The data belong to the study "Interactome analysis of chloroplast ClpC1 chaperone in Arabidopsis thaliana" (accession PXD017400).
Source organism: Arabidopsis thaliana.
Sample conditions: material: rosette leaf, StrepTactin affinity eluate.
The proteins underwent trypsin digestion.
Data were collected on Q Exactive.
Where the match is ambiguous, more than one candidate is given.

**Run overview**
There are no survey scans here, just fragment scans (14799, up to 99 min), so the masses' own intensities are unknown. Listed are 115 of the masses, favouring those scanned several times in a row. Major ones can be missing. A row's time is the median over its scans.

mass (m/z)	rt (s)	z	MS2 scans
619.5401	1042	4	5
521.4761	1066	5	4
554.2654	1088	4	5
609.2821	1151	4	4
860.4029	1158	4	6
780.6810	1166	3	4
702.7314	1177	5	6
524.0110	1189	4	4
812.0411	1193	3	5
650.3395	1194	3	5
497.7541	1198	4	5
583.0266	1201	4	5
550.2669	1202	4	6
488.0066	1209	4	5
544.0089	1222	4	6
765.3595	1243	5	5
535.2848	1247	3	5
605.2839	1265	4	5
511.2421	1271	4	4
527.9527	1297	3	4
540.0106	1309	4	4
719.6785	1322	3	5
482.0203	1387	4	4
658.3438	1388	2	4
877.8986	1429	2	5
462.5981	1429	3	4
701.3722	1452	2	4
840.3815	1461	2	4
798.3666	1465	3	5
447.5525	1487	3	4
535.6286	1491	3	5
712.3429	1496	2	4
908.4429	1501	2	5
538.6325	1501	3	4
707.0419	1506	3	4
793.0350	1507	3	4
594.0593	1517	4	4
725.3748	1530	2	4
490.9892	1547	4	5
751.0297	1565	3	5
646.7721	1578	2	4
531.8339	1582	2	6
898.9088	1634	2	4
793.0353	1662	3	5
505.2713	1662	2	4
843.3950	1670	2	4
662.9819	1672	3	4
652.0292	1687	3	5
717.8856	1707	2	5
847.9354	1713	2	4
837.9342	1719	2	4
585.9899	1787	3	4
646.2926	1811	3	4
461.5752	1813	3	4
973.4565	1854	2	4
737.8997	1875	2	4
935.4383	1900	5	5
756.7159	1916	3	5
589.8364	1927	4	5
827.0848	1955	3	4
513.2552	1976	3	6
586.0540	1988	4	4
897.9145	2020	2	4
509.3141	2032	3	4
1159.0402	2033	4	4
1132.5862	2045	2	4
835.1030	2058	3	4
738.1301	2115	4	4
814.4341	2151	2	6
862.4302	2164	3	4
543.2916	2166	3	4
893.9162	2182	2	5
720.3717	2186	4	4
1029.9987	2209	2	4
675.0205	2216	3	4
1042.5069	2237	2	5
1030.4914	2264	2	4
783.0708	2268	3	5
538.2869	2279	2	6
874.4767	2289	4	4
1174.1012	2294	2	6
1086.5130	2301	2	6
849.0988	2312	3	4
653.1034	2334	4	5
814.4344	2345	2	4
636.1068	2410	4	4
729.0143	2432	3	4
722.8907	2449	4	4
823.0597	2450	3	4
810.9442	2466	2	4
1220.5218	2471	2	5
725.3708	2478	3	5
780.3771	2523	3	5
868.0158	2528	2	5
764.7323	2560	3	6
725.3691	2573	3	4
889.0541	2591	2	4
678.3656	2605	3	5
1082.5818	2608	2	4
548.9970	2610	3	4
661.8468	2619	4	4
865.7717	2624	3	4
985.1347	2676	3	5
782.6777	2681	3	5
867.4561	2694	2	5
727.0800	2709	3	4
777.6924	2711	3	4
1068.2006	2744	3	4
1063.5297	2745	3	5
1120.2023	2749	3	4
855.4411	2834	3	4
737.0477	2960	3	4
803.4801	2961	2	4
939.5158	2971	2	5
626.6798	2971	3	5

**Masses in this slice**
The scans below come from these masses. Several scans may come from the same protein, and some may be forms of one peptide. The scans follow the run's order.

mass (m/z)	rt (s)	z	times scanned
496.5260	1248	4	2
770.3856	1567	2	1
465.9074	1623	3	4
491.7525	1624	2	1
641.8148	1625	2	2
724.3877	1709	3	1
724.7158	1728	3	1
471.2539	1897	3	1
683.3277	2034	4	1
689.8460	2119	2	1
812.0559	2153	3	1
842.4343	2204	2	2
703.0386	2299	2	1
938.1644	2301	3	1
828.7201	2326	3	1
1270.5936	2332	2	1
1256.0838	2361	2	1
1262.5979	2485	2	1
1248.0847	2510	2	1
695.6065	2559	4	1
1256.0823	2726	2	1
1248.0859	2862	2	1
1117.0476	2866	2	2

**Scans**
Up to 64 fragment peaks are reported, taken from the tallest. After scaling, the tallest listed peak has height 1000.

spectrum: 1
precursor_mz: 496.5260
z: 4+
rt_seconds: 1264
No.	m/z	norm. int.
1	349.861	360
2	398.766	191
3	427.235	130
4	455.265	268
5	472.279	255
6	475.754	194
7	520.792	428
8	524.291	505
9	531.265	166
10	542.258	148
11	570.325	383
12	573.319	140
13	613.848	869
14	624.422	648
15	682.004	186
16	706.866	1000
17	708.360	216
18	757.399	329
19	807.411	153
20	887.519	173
Top hit: KITEVGESVEDHSKLIAK
Match confidence: probable, 90%
Protein: UPF0496 protein At3g28270 (At3g28270, Q9LHD9)
Marked peaks: b4+ 472.28 | y9++ 520.79 | y10++ 570.33 | y11++ 613.85 | y13++ 706.87 | b7+ 757.40

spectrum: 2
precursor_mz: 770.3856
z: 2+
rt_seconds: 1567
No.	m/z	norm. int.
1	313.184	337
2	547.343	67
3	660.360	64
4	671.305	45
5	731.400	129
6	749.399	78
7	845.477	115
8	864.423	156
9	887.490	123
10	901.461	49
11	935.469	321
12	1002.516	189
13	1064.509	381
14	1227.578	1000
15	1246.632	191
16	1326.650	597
Top hit: NVVYEADSDSVLTK
Match confidence: confident, 99%
Protein: SufE-like protein 1, chloroplastic/mitochondrial (SUFE1, Q84W65)
Marked peaks: b3+ 313.18 | y5+ 547.34 | y7-H2O+ 731.40 | y7+ 749.40 | y8+ 864.42 | y9+ 935.47 | y10+ 1064.51 | y11+ 1227.58 | y12+ 1326.65

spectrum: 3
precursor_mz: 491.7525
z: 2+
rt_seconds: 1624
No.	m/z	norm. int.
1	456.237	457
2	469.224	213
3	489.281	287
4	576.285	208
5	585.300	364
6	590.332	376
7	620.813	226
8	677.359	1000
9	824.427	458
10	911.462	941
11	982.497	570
Top hit: ASFSTGEKR
Match confidence: confident, 99%
Protein: Polyadenylate-binding protein RBP47A (RBP47A, F4I3B3) (or a close relative)
Marked peaks: y8++ 456.24 | y4+ 489.28 | y5+ 590.33 | y6+ 677.36 | y7+ 824.43 | y8+ 911.46 | precursor+ 982.50

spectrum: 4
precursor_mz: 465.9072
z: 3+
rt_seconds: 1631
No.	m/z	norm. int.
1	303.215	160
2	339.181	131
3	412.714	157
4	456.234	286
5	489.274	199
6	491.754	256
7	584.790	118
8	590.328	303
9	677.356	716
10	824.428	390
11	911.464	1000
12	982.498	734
Against scan 3, this peptide measures about 413.21 Da heavier. Recurring here: scan 3's y4+, y5+, y6+, y7+, y8+ and y8++.
Top hit: LNWASFSTGEKR
Match confidence: likely, 70%
Lower-ranked matches: INWASFSTGEKR (unlikely, 25%)
I/L variants: identical fragment masses.
Protein: Polyadenylate-binding protein RBP47A (RBP47A, F4I3B3) (or a close relative)
Marked peaks (first sequence): y2+ 303.22 | y6++ 339.18 | y7++ 412.71 | y8++ 456.23 | y4+ 489.27 | y9++ 491.75 | y10++ 584.79 | y5+ 590.33 | y6+ 677.36 | y7+ 824.43 | y8+ 911.46 | y9+ 982.50

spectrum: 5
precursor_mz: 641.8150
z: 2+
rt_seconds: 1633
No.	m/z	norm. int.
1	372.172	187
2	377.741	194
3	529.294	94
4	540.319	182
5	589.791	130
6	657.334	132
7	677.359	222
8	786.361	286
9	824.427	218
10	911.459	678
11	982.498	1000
Against scan 3, the neutral mass is about 300.13 Da heavier. The peaks in common include scan 3's y6+, y7+ and y8+.
Top hit: NWASFSTGEKR
Match confidence: probable, 90%
Protein: Polyadenylate-binding protein RBP47A (RBP47A, F4I3B3) (or a close relative)
Marked peaks: y6+ 677.36 | y7+ 824.43 | y8+ 911.46 | y9+ 982.50

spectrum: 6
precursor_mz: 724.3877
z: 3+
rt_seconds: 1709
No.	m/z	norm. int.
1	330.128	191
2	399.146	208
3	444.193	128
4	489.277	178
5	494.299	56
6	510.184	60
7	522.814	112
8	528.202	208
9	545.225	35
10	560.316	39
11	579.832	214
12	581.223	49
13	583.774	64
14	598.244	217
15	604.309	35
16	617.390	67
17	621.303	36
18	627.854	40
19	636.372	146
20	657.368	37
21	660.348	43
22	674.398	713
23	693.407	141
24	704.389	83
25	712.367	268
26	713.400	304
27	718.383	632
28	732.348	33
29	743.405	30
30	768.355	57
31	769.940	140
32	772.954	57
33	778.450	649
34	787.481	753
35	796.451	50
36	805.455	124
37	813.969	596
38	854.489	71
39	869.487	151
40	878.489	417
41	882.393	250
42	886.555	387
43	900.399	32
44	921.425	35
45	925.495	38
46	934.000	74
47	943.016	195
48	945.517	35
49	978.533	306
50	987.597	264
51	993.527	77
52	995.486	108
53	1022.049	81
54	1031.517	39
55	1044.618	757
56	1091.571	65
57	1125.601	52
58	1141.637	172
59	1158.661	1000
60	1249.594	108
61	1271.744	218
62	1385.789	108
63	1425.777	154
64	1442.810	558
Top hit: QSAEEAIGNLNGTVIGKNTVR
Match confidence: confident, 99%
Protein: Polyadenylate-binding protein RBP47A (RBP47A, F4I3B3)
Marked peaks: AEE internal 330.13 | b4-NH3+ 399.15 | y4+ 489.28 | y9++ 494.30 | y10++ 522.81 | b5-NH3+ 528.20 | b5+ 545.23 | y11++ 579.83 | b6-H2O+ 598.24 | y12-NH3++ 627.85 | y12++ 636.37 | y6-NH3+ 657.37 | y6+ 674.40 | y13++ 693.41 | y14-NH3++ 713.40 | precursor-H2O+++ 718.38 | b8-H2O+ 768.36 | y15-NH3++ 769.94 | y15++ 778.45 | y7+ 787.48 | y16-NH3++ 805.46 | y16++ 813.97 | y17-H2O++ 869.49 | y17++ 878.49 | b9-H2O+ 882.39 | y8+ 886.56 | b9+ 900.40 | y18-H2O++ 934.00 | y18++ 943.02 | y19++ 978.53 | y9+ 987.60 | b10-H2O+ 995.49 | y20++ 1022.05 | y10+ 1044.62 | y11-NH3+ 1141.64 | y11+ 1158.66 | y12+ 1271.74 | y13+ 1385.79 | y14-NH3+ 1425.78 | y14+ 1442.81

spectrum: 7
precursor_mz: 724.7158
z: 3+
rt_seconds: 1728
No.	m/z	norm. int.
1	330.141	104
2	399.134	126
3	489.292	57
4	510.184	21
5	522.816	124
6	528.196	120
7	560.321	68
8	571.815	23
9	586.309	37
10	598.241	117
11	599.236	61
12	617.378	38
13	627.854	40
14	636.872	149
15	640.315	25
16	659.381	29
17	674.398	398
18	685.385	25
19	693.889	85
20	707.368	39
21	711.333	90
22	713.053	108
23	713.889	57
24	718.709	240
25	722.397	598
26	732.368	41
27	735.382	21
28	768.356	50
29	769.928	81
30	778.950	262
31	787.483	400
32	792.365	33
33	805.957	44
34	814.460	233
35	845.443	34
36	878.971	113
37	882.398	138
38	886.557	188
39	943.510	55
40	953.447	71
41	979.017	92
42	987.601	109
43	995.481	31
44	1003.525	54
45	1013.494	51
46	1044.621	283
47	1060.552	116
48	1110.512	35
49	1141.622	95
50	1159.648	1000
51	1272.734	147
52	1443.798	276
Relative to scan 6, this peptide measures about 0.98 Da heavier. The peaks in common include scan 6's y6+, y7+, y8+, y9+, y10+ and y10++. Shifted by that mass, divided by the ion's charge: scan 6's y11+ to 1159.65, y12+ to 1272.73, y12++ to 636.87, y13++ to 693.89, y14+ to 1443.80.
Top hit: QSAEEAIGNLN[Deamidated]GTVIGKNTVR
Match confidence: confident, 99%
Protein: Polyadenylate-binding protein RBP47A (RBP47A, F4I3B3)
Marked peaks: y10++ 522.82 | b5-NH3+ 528.20 | y11-NH3++ 571.82 | b6-H2O+ 598.24 | b6-NH3+ 599.24 | y5+ 617.38 | y12-H2O++ 627.85 | y12++ 636.87 | y6+ 674.40 | y13-NH3++ 685.39 | y13++ 693.89 | b7-H2O+ 711.33 | y14-NH3++ 713.89 | precursor-H2O+++ 718.71 | y14++ 722.40 | b8-H2O+ 768.36 | y15-H2O++ 769.93 | y15++ 778.95 | y7+ 787.48 | y16-NH3++ 805.96 | y16++ 814.46 | y17++ 878.97 | b9-H2O+ 882.40 | y8+ 886.56 | y18++ 943.51 | y19++ 979.02 | y9+ 987.60 | b10-H2O+ 995.48 | b10+ 1013.49 | y10+ 1044.62 | b11-H2O+ 1110.51 | y11-H2O+ 1141.62 | y11+ 1159.65 | y12+ 1272.73 | y14+ 1443.80

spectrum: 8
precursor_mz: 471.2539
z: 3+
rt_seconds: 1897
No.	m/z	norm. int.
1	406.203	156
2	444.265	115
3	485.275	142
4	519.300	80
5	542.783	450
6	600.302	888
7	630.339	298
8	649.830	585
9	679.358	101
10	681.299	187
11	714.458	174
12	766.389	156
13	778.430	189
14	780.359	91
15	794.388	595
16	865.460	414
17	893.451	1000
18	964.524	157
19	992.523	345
Top hit: LVDDRFFLVC[Carbamidomethyl]K
Match confidence: confident, 99%
Protein: hypothetical protein (At1g75460, A0A178W5M9)
Marked peaks: y7++ 485.28 | y4+ 519.30 | y8++ 542.78 | y9++ 600.30 | y10++ 649.83 | a7+ 865.46 | b7+ 893.45

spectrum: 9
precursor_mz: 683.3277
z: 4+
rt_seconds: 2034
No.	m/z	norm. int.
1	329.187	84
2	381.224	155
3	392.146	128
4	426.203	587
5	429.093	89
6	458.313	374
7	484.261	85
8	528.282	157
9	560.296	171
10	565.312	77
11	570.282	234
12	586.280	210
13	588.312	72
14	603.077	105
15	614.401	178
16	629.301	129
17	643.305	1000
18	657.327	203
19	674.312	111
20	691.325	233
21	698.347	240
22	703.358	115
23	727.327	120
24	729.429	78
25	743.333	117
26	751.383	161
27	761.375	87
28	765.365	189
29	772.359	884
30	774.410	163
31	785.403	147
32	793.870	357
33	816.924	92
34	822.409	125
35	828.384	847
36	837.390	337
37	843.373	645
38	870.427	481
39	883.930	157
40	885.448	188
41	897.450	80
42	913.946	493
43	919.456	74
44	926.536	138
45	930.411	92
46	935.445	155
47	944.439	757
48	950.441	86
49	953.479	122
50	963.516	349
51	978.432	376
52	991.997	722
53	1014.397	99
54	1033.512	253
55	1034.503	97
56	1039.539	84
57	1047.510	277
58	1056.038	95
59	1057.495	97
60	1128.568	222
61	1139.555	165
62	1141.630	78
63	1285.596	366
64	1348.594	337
Top hit: GLHPISDANEHNPFGSLTADEFYAK
Match confidence: probable, 90%
Protein: Alpha/beta-Hydrolases superfamily protein (MAGL16, Q8VZV6)
Marked peaks: DEF internal 392.15 | y4+ 528.28 | b11++ 586.28 | b12++ 643.31 | y5+ 657.33 | b14++ 765.37 | y6+ 772.36 | b15++ 793.87 | b16-H2O++ 828.38 | b16++ 837.39 | b18-H2O++ 935.45 | y8+ 944.44 | b10+ 1034.50 | b12+ 1285.60

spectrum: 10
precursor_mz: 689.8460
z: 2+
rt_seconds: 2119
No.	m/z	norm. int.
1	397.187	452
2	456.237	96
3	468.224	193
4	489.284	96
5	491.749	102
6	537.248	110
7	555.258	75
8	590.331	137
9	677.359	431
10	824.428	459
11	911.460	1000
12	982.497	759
Top hit: LN[Ammonia-loss]WASFSTGEKR
Match confidence: unlikely, 35%
Lower-ranked matches: IN[Ammonia-loss]WASFSTGEKR (unlikely, 35%)
I/L variants: identical fragment masses.
Protein: Polyadenylate-binding protein RBP47A (RBP47A, F4I3B3) (or a close relative), if the peptide is right
Marked peaks (first sequence): b3+ 397.19 | y8++ 456.24 | b4+ 468.22 | y4+ 489.28 | y9++ 491.75 | b5-H2O+ 537.25 | b5+ 555.26 | y5+ 590.33 | y6+ 677.36 | y7+ 824.43 | y8+ 911.46 | y9+ 982.50

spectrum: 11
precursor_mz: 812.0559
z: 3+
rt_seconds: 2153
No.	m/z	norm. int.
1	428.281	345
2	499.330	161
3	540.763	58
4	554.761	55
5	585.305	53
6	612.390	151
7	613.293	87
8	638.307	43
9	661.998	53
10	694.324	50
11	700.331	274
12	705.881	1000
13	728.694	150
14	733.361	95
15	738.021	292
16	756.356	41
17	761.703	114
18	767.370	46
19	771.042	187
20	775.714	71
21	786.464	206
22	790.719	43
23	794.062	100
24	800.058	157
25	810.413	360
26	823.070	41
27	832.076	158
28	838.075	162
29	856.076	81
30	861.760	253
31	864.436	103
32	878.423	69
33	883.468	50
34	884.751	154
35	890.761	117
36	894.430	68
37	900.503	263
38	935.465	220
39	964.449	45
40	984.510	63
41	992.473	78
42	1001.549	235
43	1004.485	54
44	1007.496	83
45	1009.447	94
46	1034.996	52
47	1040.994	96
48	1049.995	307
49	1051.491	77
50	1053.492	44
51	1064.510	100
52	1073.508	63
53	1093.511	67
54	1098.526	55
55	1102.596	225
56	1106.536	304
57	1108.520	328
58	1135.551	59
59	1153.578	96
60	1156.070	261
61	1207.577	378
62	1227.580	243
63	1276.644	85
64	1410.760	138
Against scan 2, the neutral mass is about 894.39 Da heavier. Recurring here: scan 2's y8+, y9+, y10+ and y11+. Shifted by that mass: that scan's b3+ to 1207.58 (b10+ here).
Top hit: AFFDEERNVVYEADSDSVLTK
Match confidence: probable, 90%
Protein: SufE-like protein 1, chloroplastic/mitochondrial (SUFE1, Q84W65)
Marked peaks: b9++ 554.76 | y8+ 864.44 | y9+ 935.47 | b8+ 1009.45 | y18++ 1035.00 | y10+ 1064.51 | b9+ 1108.52 | b10+ 1207.58 | y11+ 1227.58

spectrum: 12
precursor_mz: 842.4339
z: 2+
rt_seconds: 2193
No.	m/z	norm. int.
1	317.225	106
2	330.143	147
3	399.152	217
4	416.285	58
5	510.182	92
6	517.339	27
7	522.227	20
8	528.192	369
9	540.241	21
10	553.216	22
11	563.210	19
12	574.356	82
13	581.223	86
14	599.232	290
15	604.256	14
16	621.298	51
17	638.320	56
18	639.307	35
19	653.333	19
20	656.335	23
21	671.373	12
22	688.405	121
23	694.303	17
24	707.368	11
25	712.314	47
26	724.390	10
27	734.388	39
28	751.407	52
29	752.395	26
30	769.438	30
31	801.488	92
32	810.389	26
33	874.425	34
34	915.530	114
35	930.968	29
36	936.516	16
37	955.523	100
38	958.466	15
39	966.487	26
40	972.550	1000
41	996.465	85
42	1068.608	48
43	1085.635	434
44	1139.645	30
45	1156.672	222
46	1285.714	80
Top hit: [Gln->pyro-Glu]-QSAEEAIGNLNGTVIGK
Match confidence: confident, 99%
Protein: Polyadenylate-binding protein RBP47A (RBP47A, F4I3B3)
Marked peaks: b4+ 399.15 | y4+ 416.29 | b5-H2O+ 510.18 | y5+ 517.34 | b5+ 528.19 | y6+ 574.36 | b6-H2O+ 581.22 | b6+ 599.23 | y7-NH3+ 671.37 | y7+ 688.41 | b7-H2O+ 694.30 | b7+ 712.31 | y15-H2O++ 734.39 | y8+ 801.49 | y9+ 915.53 | y10-NH3+ 955.52 | y10+ 972.55 | b10+ 996.47 | y11-NH3+ 1068.61 | y11+ 1085.64 | y12-NH3+ 1139.65 | y12+ 1156.67 | y13+ 1285.71

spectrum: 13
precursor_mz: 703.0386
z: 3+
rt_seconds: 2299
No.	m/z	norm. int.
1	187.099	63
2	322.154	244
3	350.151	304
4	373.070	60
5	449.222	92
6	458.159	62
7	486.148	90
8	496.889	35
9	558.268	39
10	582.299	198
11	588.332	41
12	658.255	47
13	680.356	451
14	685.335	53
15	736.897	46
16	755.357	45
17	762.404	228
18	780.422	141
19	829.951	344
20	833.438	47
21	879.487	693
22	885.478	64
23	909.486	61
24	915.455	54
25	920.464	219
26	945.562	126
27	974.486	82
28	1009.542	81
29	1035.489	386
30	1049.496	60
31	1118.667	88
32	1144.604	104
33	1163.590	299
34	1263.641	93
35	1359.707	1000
Top hit: YWVVSLPVKDSASSLWNR
Match confidence: confident, 99%
Protein: V-type proton ATPase subunit C (VHA-C, Q9SDS7)
Marked peaks: a2+ 322.15 | b2+ 350.15 | b3+ 449.22 | y10++ 582.30 | y4+ 588.33 | y12++ 680.36 | y13++ 736.90 | y6+ 762.40 | y14++ 780.42 | y15++ 829.95 | y7+ 833.44 | y16++ 879.49 | y8+ 920.46 | y9+ 1035.49 | y10+ 1163.59 | y12+ 1359.71

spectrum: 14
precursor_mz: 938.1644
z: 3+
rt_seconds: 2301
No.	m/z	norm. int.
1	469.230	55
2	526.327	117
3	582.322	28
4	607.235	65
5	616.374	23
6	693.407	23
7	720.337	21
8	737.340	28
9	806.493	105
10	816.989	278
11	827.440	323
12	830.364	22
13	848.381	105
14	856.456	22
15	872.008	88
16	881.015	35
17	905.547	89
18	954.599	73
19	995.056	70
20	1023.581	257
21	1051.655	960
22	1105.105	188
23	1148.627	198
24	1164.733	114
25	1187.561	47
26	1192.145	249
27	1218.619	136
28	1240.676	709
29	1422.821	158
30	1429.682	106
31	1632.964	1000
Top hit: ASSSPSSYGDLQPIEELPPKLQEIVK
Match confidence: confident, 99%
Protein: SufE-like protein 1, chloroplastic/mitochondrial (SUFE1, Q84W65)
Marked peaks: PIEE internal 469.23 | y9++ 526.33 | PSSYGD internal 607.24 | y5+ 616.37 | y14++ 816.99 | y23+++ 856.46 | y15-H2O++ 872.01 | y15++ 881.02 | y8+ 954.60 | y17++ 995.06 | y18++ 1023.58 | y9+ 1051.66 | y19++ 1105.11 | y20++ 1148.63 | y10+ 1164.73 | y21++ 1192.15 | b23-H2O++ 1218.62 | y22++ 1240.68 | y12+ 1422.82 | y14+ 1632.96

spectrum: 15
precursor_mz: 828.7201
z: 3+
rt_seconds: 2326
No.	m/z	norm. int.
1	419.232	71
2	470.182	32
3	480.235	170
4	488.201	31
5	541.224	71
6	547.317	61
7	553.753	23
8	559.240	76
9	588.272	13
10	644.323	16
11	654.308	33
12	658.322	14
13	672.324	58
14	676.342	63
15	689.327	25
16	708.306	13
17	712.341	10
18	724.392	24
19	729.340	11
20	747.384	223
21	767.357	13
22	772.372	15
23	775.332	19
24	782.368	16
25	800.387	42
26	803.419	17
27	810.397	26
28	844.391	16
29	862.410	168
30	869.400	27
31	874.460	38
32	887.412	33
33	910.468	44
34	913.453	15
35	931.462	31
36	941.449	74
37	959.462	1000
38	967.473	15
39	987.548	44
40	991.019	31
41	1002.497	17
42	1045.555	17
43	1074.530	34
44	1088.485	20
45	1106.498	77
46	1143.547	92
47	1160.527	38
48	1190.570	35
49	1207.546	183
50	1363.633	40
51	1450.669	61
Top hit: SAAEEALQSFSGVTM[Oxidation]PN[Deamidated]AEQPFR
Match confidence: confident, 99%
Protein: Polyadenylate-binding protein RBP47A (RBP47A, F4I3B3)
Marked peaks: y8++ 480.24 | b5+ 488.20 | b6-H2O+ 541.22 | y9++ 553.75 | b6+ 559.24 | b7-H2O+ 654.31 | b7+ 672.32 | y5+ 676.34 | y6+ 747.38 | b8-H2O+ 782.37 | b8+ 800.39 | y7-H2O+ 844.39 | y7+ 862.41 | b9-H2O+ 869.40 | b9+ 887.41 | y8-H2O+ 941.45 | y8+ 959.46 | y9-H2O+ 1088.49 | y9+ 1106.50 | y10-CH4SO+ 1143.55 | b12-H2O+ 1160.53 | y10+ 1207.55 | y12+ 1363.63 | y13+ 1450.67

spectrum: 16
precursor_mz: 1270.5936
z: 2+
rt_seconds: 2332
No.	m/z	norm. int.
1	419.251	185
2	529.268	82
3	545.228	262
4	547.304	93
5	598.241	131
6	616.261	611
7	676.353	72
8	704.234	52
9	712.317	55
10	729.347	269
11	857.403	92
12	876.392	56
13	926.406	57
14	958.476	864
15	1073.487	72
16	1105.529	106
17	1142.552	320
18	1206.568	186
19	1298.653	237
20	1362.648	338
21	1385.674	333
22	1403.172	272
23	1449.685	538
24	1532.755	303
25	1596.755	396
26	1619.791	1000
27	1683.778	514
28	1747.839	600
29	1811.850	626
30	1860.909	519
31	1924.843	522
Top hit: SAAE[Carbamidomethyl]EALQSFSGVTM[Oxidation]PNAEQPFR
Match confidence: unlikely, 30%
Lower-ranked matches: SAAEE[Carbamidomethyl]ALQSFSGVTM[Oxidation]PNAEQPFR (unlikely, 30%); [Carbamidomethyl]-SAAEEALQSFSGVTM[Oxidation]PNAEQPFR (unlikely, 10%)
The site of the modification is ambiguous.
Protein: Polyadenylate-binding protein RBP47A (RBP47A, F4I3B3), if the peptide is right
Marked peaks (first sequence): y3+ 419.25 | b5+ 545.23 | y4+ 547.30 | b6-H2O+ 598.24 | b6+ 616.26 | y5+ 676.35 | b7+ 729.35 | b8+ 857.40 | y8+ 958.48 | b10-H2O+ 1073.49 | y9+ 1105.53 | y10+ 1206.57 | y12-CH4SO+ 1298.65 | y12+ 1362.65 | y13+ 1449.69 | y14-CH4SO+ 1532.76 | y14+ 1596.76 | y15-CH4SO+ 1619.79 | y15+ 1683.78 | y16+ 1811.85

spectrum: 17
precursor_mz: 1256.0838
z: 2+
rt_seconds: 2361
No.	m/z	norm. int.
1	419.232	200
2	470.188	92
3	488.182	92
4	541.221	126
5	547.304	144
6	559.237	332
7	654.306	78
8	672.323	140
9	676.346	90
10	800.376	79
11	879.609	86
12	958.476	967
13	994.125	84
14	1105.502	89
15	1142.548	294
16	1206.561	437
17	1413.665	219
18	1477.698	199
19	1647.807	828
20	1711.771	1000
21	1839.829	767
Top hit: SAAEEALQSFS[Formyl]GVTM[Oxidation]PNAEQPFR
Match confidence: unlikely, 35%
Protein: Polyadenylate-binding protein RBP47A (RBP47A, F4I3B3), if the peptide is right
Marked peaks: y3+ 419.23 | b5-H2O+ 470.19 | b6-H2O+ 541.22 | y4+ 547.30 | b6+ 559.24 | b7-H2O+ 654.31 | b7+ 672.32 | y5+ 676.35 | b8+ 800.38 | y8+ 958.48 | y9+ 1105.50 | y10+ 1206.56 | y13+ 1477.70 | y15+ 1711.77 | y16+ 1839.83

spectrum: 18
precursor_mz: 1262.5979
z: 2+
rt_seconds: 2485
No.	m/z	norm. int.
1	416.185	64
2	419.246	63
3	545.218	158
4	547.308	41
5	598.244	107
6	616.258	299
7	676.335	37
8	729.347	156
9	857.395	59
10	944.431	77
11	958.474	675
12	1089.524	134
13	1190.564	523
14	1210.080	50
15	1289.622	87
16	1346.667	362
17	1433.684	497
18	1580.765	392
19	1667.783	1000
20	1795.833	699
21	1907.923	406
Top hit: [Carbamidomethyl]-SAAEEALQSFSGVTMPNAEQPFR
Match confidence: unlikely, 30%
Lower-ranked matches: SAAE[Carbamidomethyl]EALQSFSGVTMPNAEQPFR (unlikely, 25%); SAAEE[Carbamidomethyl]ALQSFSGVTMPNAEQPFR (unlikely, 15%)
The site of the modification is ambiguous.
Protein: Polyadenylate-binding protein RBP47A (RBP47A, F4I3B3), if the peptide is right
Marked peaks (first sequence): b4+ 416.19 | y3+ 419.25 | b5+ 545.22 | y4+ 547.31 | b6-H2O+ 598.24 | b6+ 616.26 | y5+ 676.34 | b7+ 729.35 | b8+ 857.40 | b9+ 944.43 | y8+ 958.47 | y9+ 1089.52 | y10+ 1190.56 | y11+ 1289.62 | y12+ 1346.67 | y13+ 1433.68 | y14+ 1580.77 | y15+ 1667.78 | y16+ 1795.83

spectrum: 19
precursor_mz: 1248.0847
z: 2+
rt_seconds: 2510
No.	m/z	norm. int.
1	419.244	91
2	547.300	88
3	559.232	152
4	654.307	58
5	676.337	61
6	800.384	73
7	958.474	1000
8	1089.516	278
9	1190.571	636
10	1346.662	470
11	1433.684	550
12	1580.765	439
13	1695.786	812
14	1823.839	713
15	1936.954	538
Compared with scan 15, the neutral mass is about 11.02 Da heavier. The peaks in common include scan 15's b6+, b8+ and y5+.
Top hit: SAAEEALQS[Formyl]FSGVTMPNAEQPFR
Match confidence: probable, 90%
Protein: Polyadenylate-binding protein RBP47A (RBP47A, F4I3B3)
Marked peaks: y3+ 419.24 | y4+ 547.30 | b6+ 559.23 | b7-H2O+ 654.31 | y5+ 676.34 | b8+ 800.38 | y8+ 958.47 | y9+ 1089.52 | y10+ 1190.57 | y12+ 1346.66 | y13+ 1433.68 | y14+ 1580.77 | y15+ 1695.79 | y16+ 1823.84 | y17+ 1936.95

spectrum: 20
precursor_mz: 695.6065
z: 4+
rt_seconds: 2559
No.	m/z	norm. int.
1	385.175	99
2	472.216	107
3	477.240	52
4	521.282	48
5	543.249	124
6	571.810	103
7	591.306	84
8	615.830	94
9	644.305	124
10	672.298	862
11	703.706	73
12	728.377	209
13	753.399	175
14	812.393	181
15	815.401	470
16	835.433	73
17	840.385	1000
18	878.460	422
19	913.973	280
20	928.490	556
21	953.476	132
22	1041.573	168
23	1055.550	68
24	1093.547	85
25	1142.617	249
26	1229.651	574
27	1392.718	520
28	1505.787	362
Top hit: RDAEAEPALASYLYSTILSHSSLER
Match confidence: confident, 99%
Protein: Serine acetyltransferase 5 (SAT5, Q42538)
Marked peaks: b7++ 385.18 | b4+ 472.22 | b9++ 477.24 | y9++ 521.28 | b5+ 543.25 | y10++ 571.81 | y5+ 591.31 | a6+ 644.31 | b6+ 672.30 | y6+ 728.38 | y13++ 753.40 | a8+ 812.39 | y7+ 815.40 | b8+ 840.39 | y15++ 878.46 | y16++ 913.97 | y8+ 928.49 | b9+ 953.48 | y9+ 1041.57 | b11-H2O+ 1093.55 | y10+ 1142.62 | y11+ 1229.65 | y12+ 1392.72 | y13+ 1505.79

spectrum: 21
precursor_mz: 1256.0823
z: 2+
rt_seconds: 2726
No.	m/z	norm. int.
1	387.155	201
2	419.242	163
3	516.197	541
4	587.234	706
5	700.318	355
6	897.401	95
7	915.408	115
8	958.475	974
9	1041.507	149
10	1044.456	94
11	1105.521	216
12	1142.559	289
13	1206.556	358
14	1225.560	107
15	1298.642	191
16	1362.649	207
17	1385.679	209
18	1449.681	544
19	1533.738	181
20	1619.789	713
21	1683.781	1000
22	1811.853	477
Relative to scan 19, the neutral mass is about 16.00 Da heavier. The peaks in common include scan 19's y3+ and y8+. Shifted by that mass: scan 19's y9+ to 1105.52, y10+ to 1206.56, y12+ to 1362.65, y13+ to 1449.68.
Top hit: [Formyl]-SAAEEALQSFSGVTM[Oxidation]PNAEQPFR
Match confidence: probable, 85%
Protein: Polyadenylate-binding protein RBP47A (RBP47A, F4I3B3)
Marked peaks: b4+ 387.16 | y3+ 419.24 | b5+ 516.20 | b6+ 587.23 | b7+ 700.32 | b9-H2O+ 897.40 | b9+ 915.41 | y8+ 958.48 | b10-H2O+ 1044.46 | y9+ 1105.52 | y10-CH4SO+ 1142.56 | y10+ 1206.56 | y12+ 1362.65 | y13-CH4SO+ 1385.68 | y13+ 1449.68 | y15-CH4SO+ 1619.79 | y15+ 1683.78 | y16+ 1811.85

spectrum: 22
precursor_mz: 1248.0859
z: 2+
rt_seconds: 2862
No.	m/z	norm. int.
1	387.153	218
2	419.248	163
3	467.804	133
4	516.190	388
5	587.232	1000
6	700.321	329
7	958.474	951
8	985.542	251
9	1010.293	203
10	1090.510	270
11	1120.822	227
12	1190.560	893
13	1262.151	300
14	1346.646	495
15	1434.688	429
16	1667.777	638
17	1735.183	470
Top hit: [Formyl]-SAAEEALQSFSGVTMPNAEQPFR
Match confidence: possible, 40%
Protein: Polyadenylate-binding protein RBP47A (RBP47A, F4I3B3), if the peptide is right
Marked peaks: b4+ 387.15 | y3+ 419.25 | b5+ 516.19 | b6+ 587.23 | b7+ 700.32 | y8+ 958.47 | y10+ 1190.56 | y12+ 1346.65 | y15+ 1667.78

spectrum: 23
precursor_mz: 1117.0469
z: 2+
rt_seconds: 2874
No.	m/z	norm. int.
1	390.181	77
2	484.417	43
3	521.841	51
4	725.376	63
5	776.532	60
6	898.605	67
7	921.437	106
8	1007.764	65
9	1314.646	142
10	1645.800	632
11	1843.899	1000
Top hit: NQFPTPFSFFVGSTFEGAPR
Match confidence: possible, 60%
Protein: hypothetical protein (At1g75460, A0A178W5M9), if the peptide is right
Marked peaks: b3+ 390.18 | y9+ 921.44 | y12+ 1314.65 | y15+ 1645.80 | y17+ 1843.90

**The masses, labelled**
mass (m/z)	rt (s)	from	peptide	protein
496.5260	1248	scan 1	KITEVGESVEDHSKLIAK	At3g28270
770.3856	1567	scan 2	NVVYEADSDSVLTK	SUFE1
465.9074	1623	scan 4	LNWASFSTGEKR (I or L uncertain)	RBP47A (or a close relative)
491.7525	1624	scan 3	ASFSTGEKR	RBP47A (or a close relative)
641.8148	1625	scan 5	NWASFSTGEKR	RBP47A (or a close relative)
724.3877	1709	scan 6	QSAEEAIGNLNGTVIGKNTVR	RBP47A
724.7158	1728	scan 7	QSAEEAIGNLN[Deamidated]GTVIGKNTVR	RBP47A
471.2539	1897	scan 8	LVDDRFFLVC[Carbamidomethyl]K	hypothetical protein (A0A178W5M9)
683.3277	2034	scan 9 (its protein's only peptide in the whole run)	GLHPISDANEHNPFGSLTADEFYAK	MAGL16 (rests on one peptide)
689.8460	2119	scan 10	LN[Ammonia-loss]WASFSTGEKR (only a guess)	RBP47A (or a close relative), if the peptide is right
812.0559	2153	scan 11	AFFDEERNVVYEADSDSVLTK	SUFE1
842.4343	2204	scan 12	[Gln->pyro-Glu]-QSAEEAIGNLNGTVIGK	RBP47A
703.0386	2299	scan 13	YWVVSLPVKDSASSLWNR	VHA-C
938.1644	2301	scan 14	ASSSPSSYGDLQPIEELPPKLQEIVK	SUFE1
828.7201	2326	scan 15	SAAEEALQSFSGVTM[Oxidation]PN[Deamidated]AEQPFR	RBP47A
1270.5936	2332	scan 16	SAAE[Carbamidomethyl]EALQSFSGVTM[Oxidation]PNAEQPFR (only a guess)	RBP47A, if the peptide is right
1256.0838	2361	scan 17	SAAEEALQSFS[Formyl]GVTM[Oxidation]PNAEQPFR (only a guess)	RBP47A, if the peptide is right
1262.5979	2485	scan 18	[Carbamidomethyl]-SAAEEALQSFSGVTMPNAEQPFR (only a guess)	RBP47A, if the peptide is right
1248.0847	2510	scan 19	SAAEEALQS[Formyl]FSGVTMPNAEQPFR	RBP47A
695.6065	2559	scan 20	RDAEAEPALASYLYSTILSHSSLER	SAT5
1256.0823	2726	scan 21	[Formyl]-SAAEEALQSFSGVTM[Oxidation]PNAEQPFR	RBP47A
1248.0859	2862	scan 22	[Formyl]-SAAEEALQSFSGVTMPNAEQPFR (only a guess)	RBP47A, if the peptide is right
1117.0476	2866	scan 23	NQFPTPFSFFVGSTFEGAPR (uncertain)	hypothetical protein (A0A178W5M9), if the peptide is right

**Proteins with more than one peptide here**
- Scans 2, 11 and 14: 3 peptides of SufE-like protein 1, chloroplastic/mitochondrial (SUFE1, Q84W65). These scans cover residues 67-92 and 139-159 of its 371 residues.
- Scans 3, 4, 5, 6, 7, 12, 15, 19 and 21: 6 peptides of Polyadenylate-binding protein RBP47A (RBP47A, F4I3B3). These scans cover residues 171-205 and 373-393 of its 445 residues. 3 of the peptides could also come from a close relative. Scans 10, 16, 17, 18 and 22 may belong here too.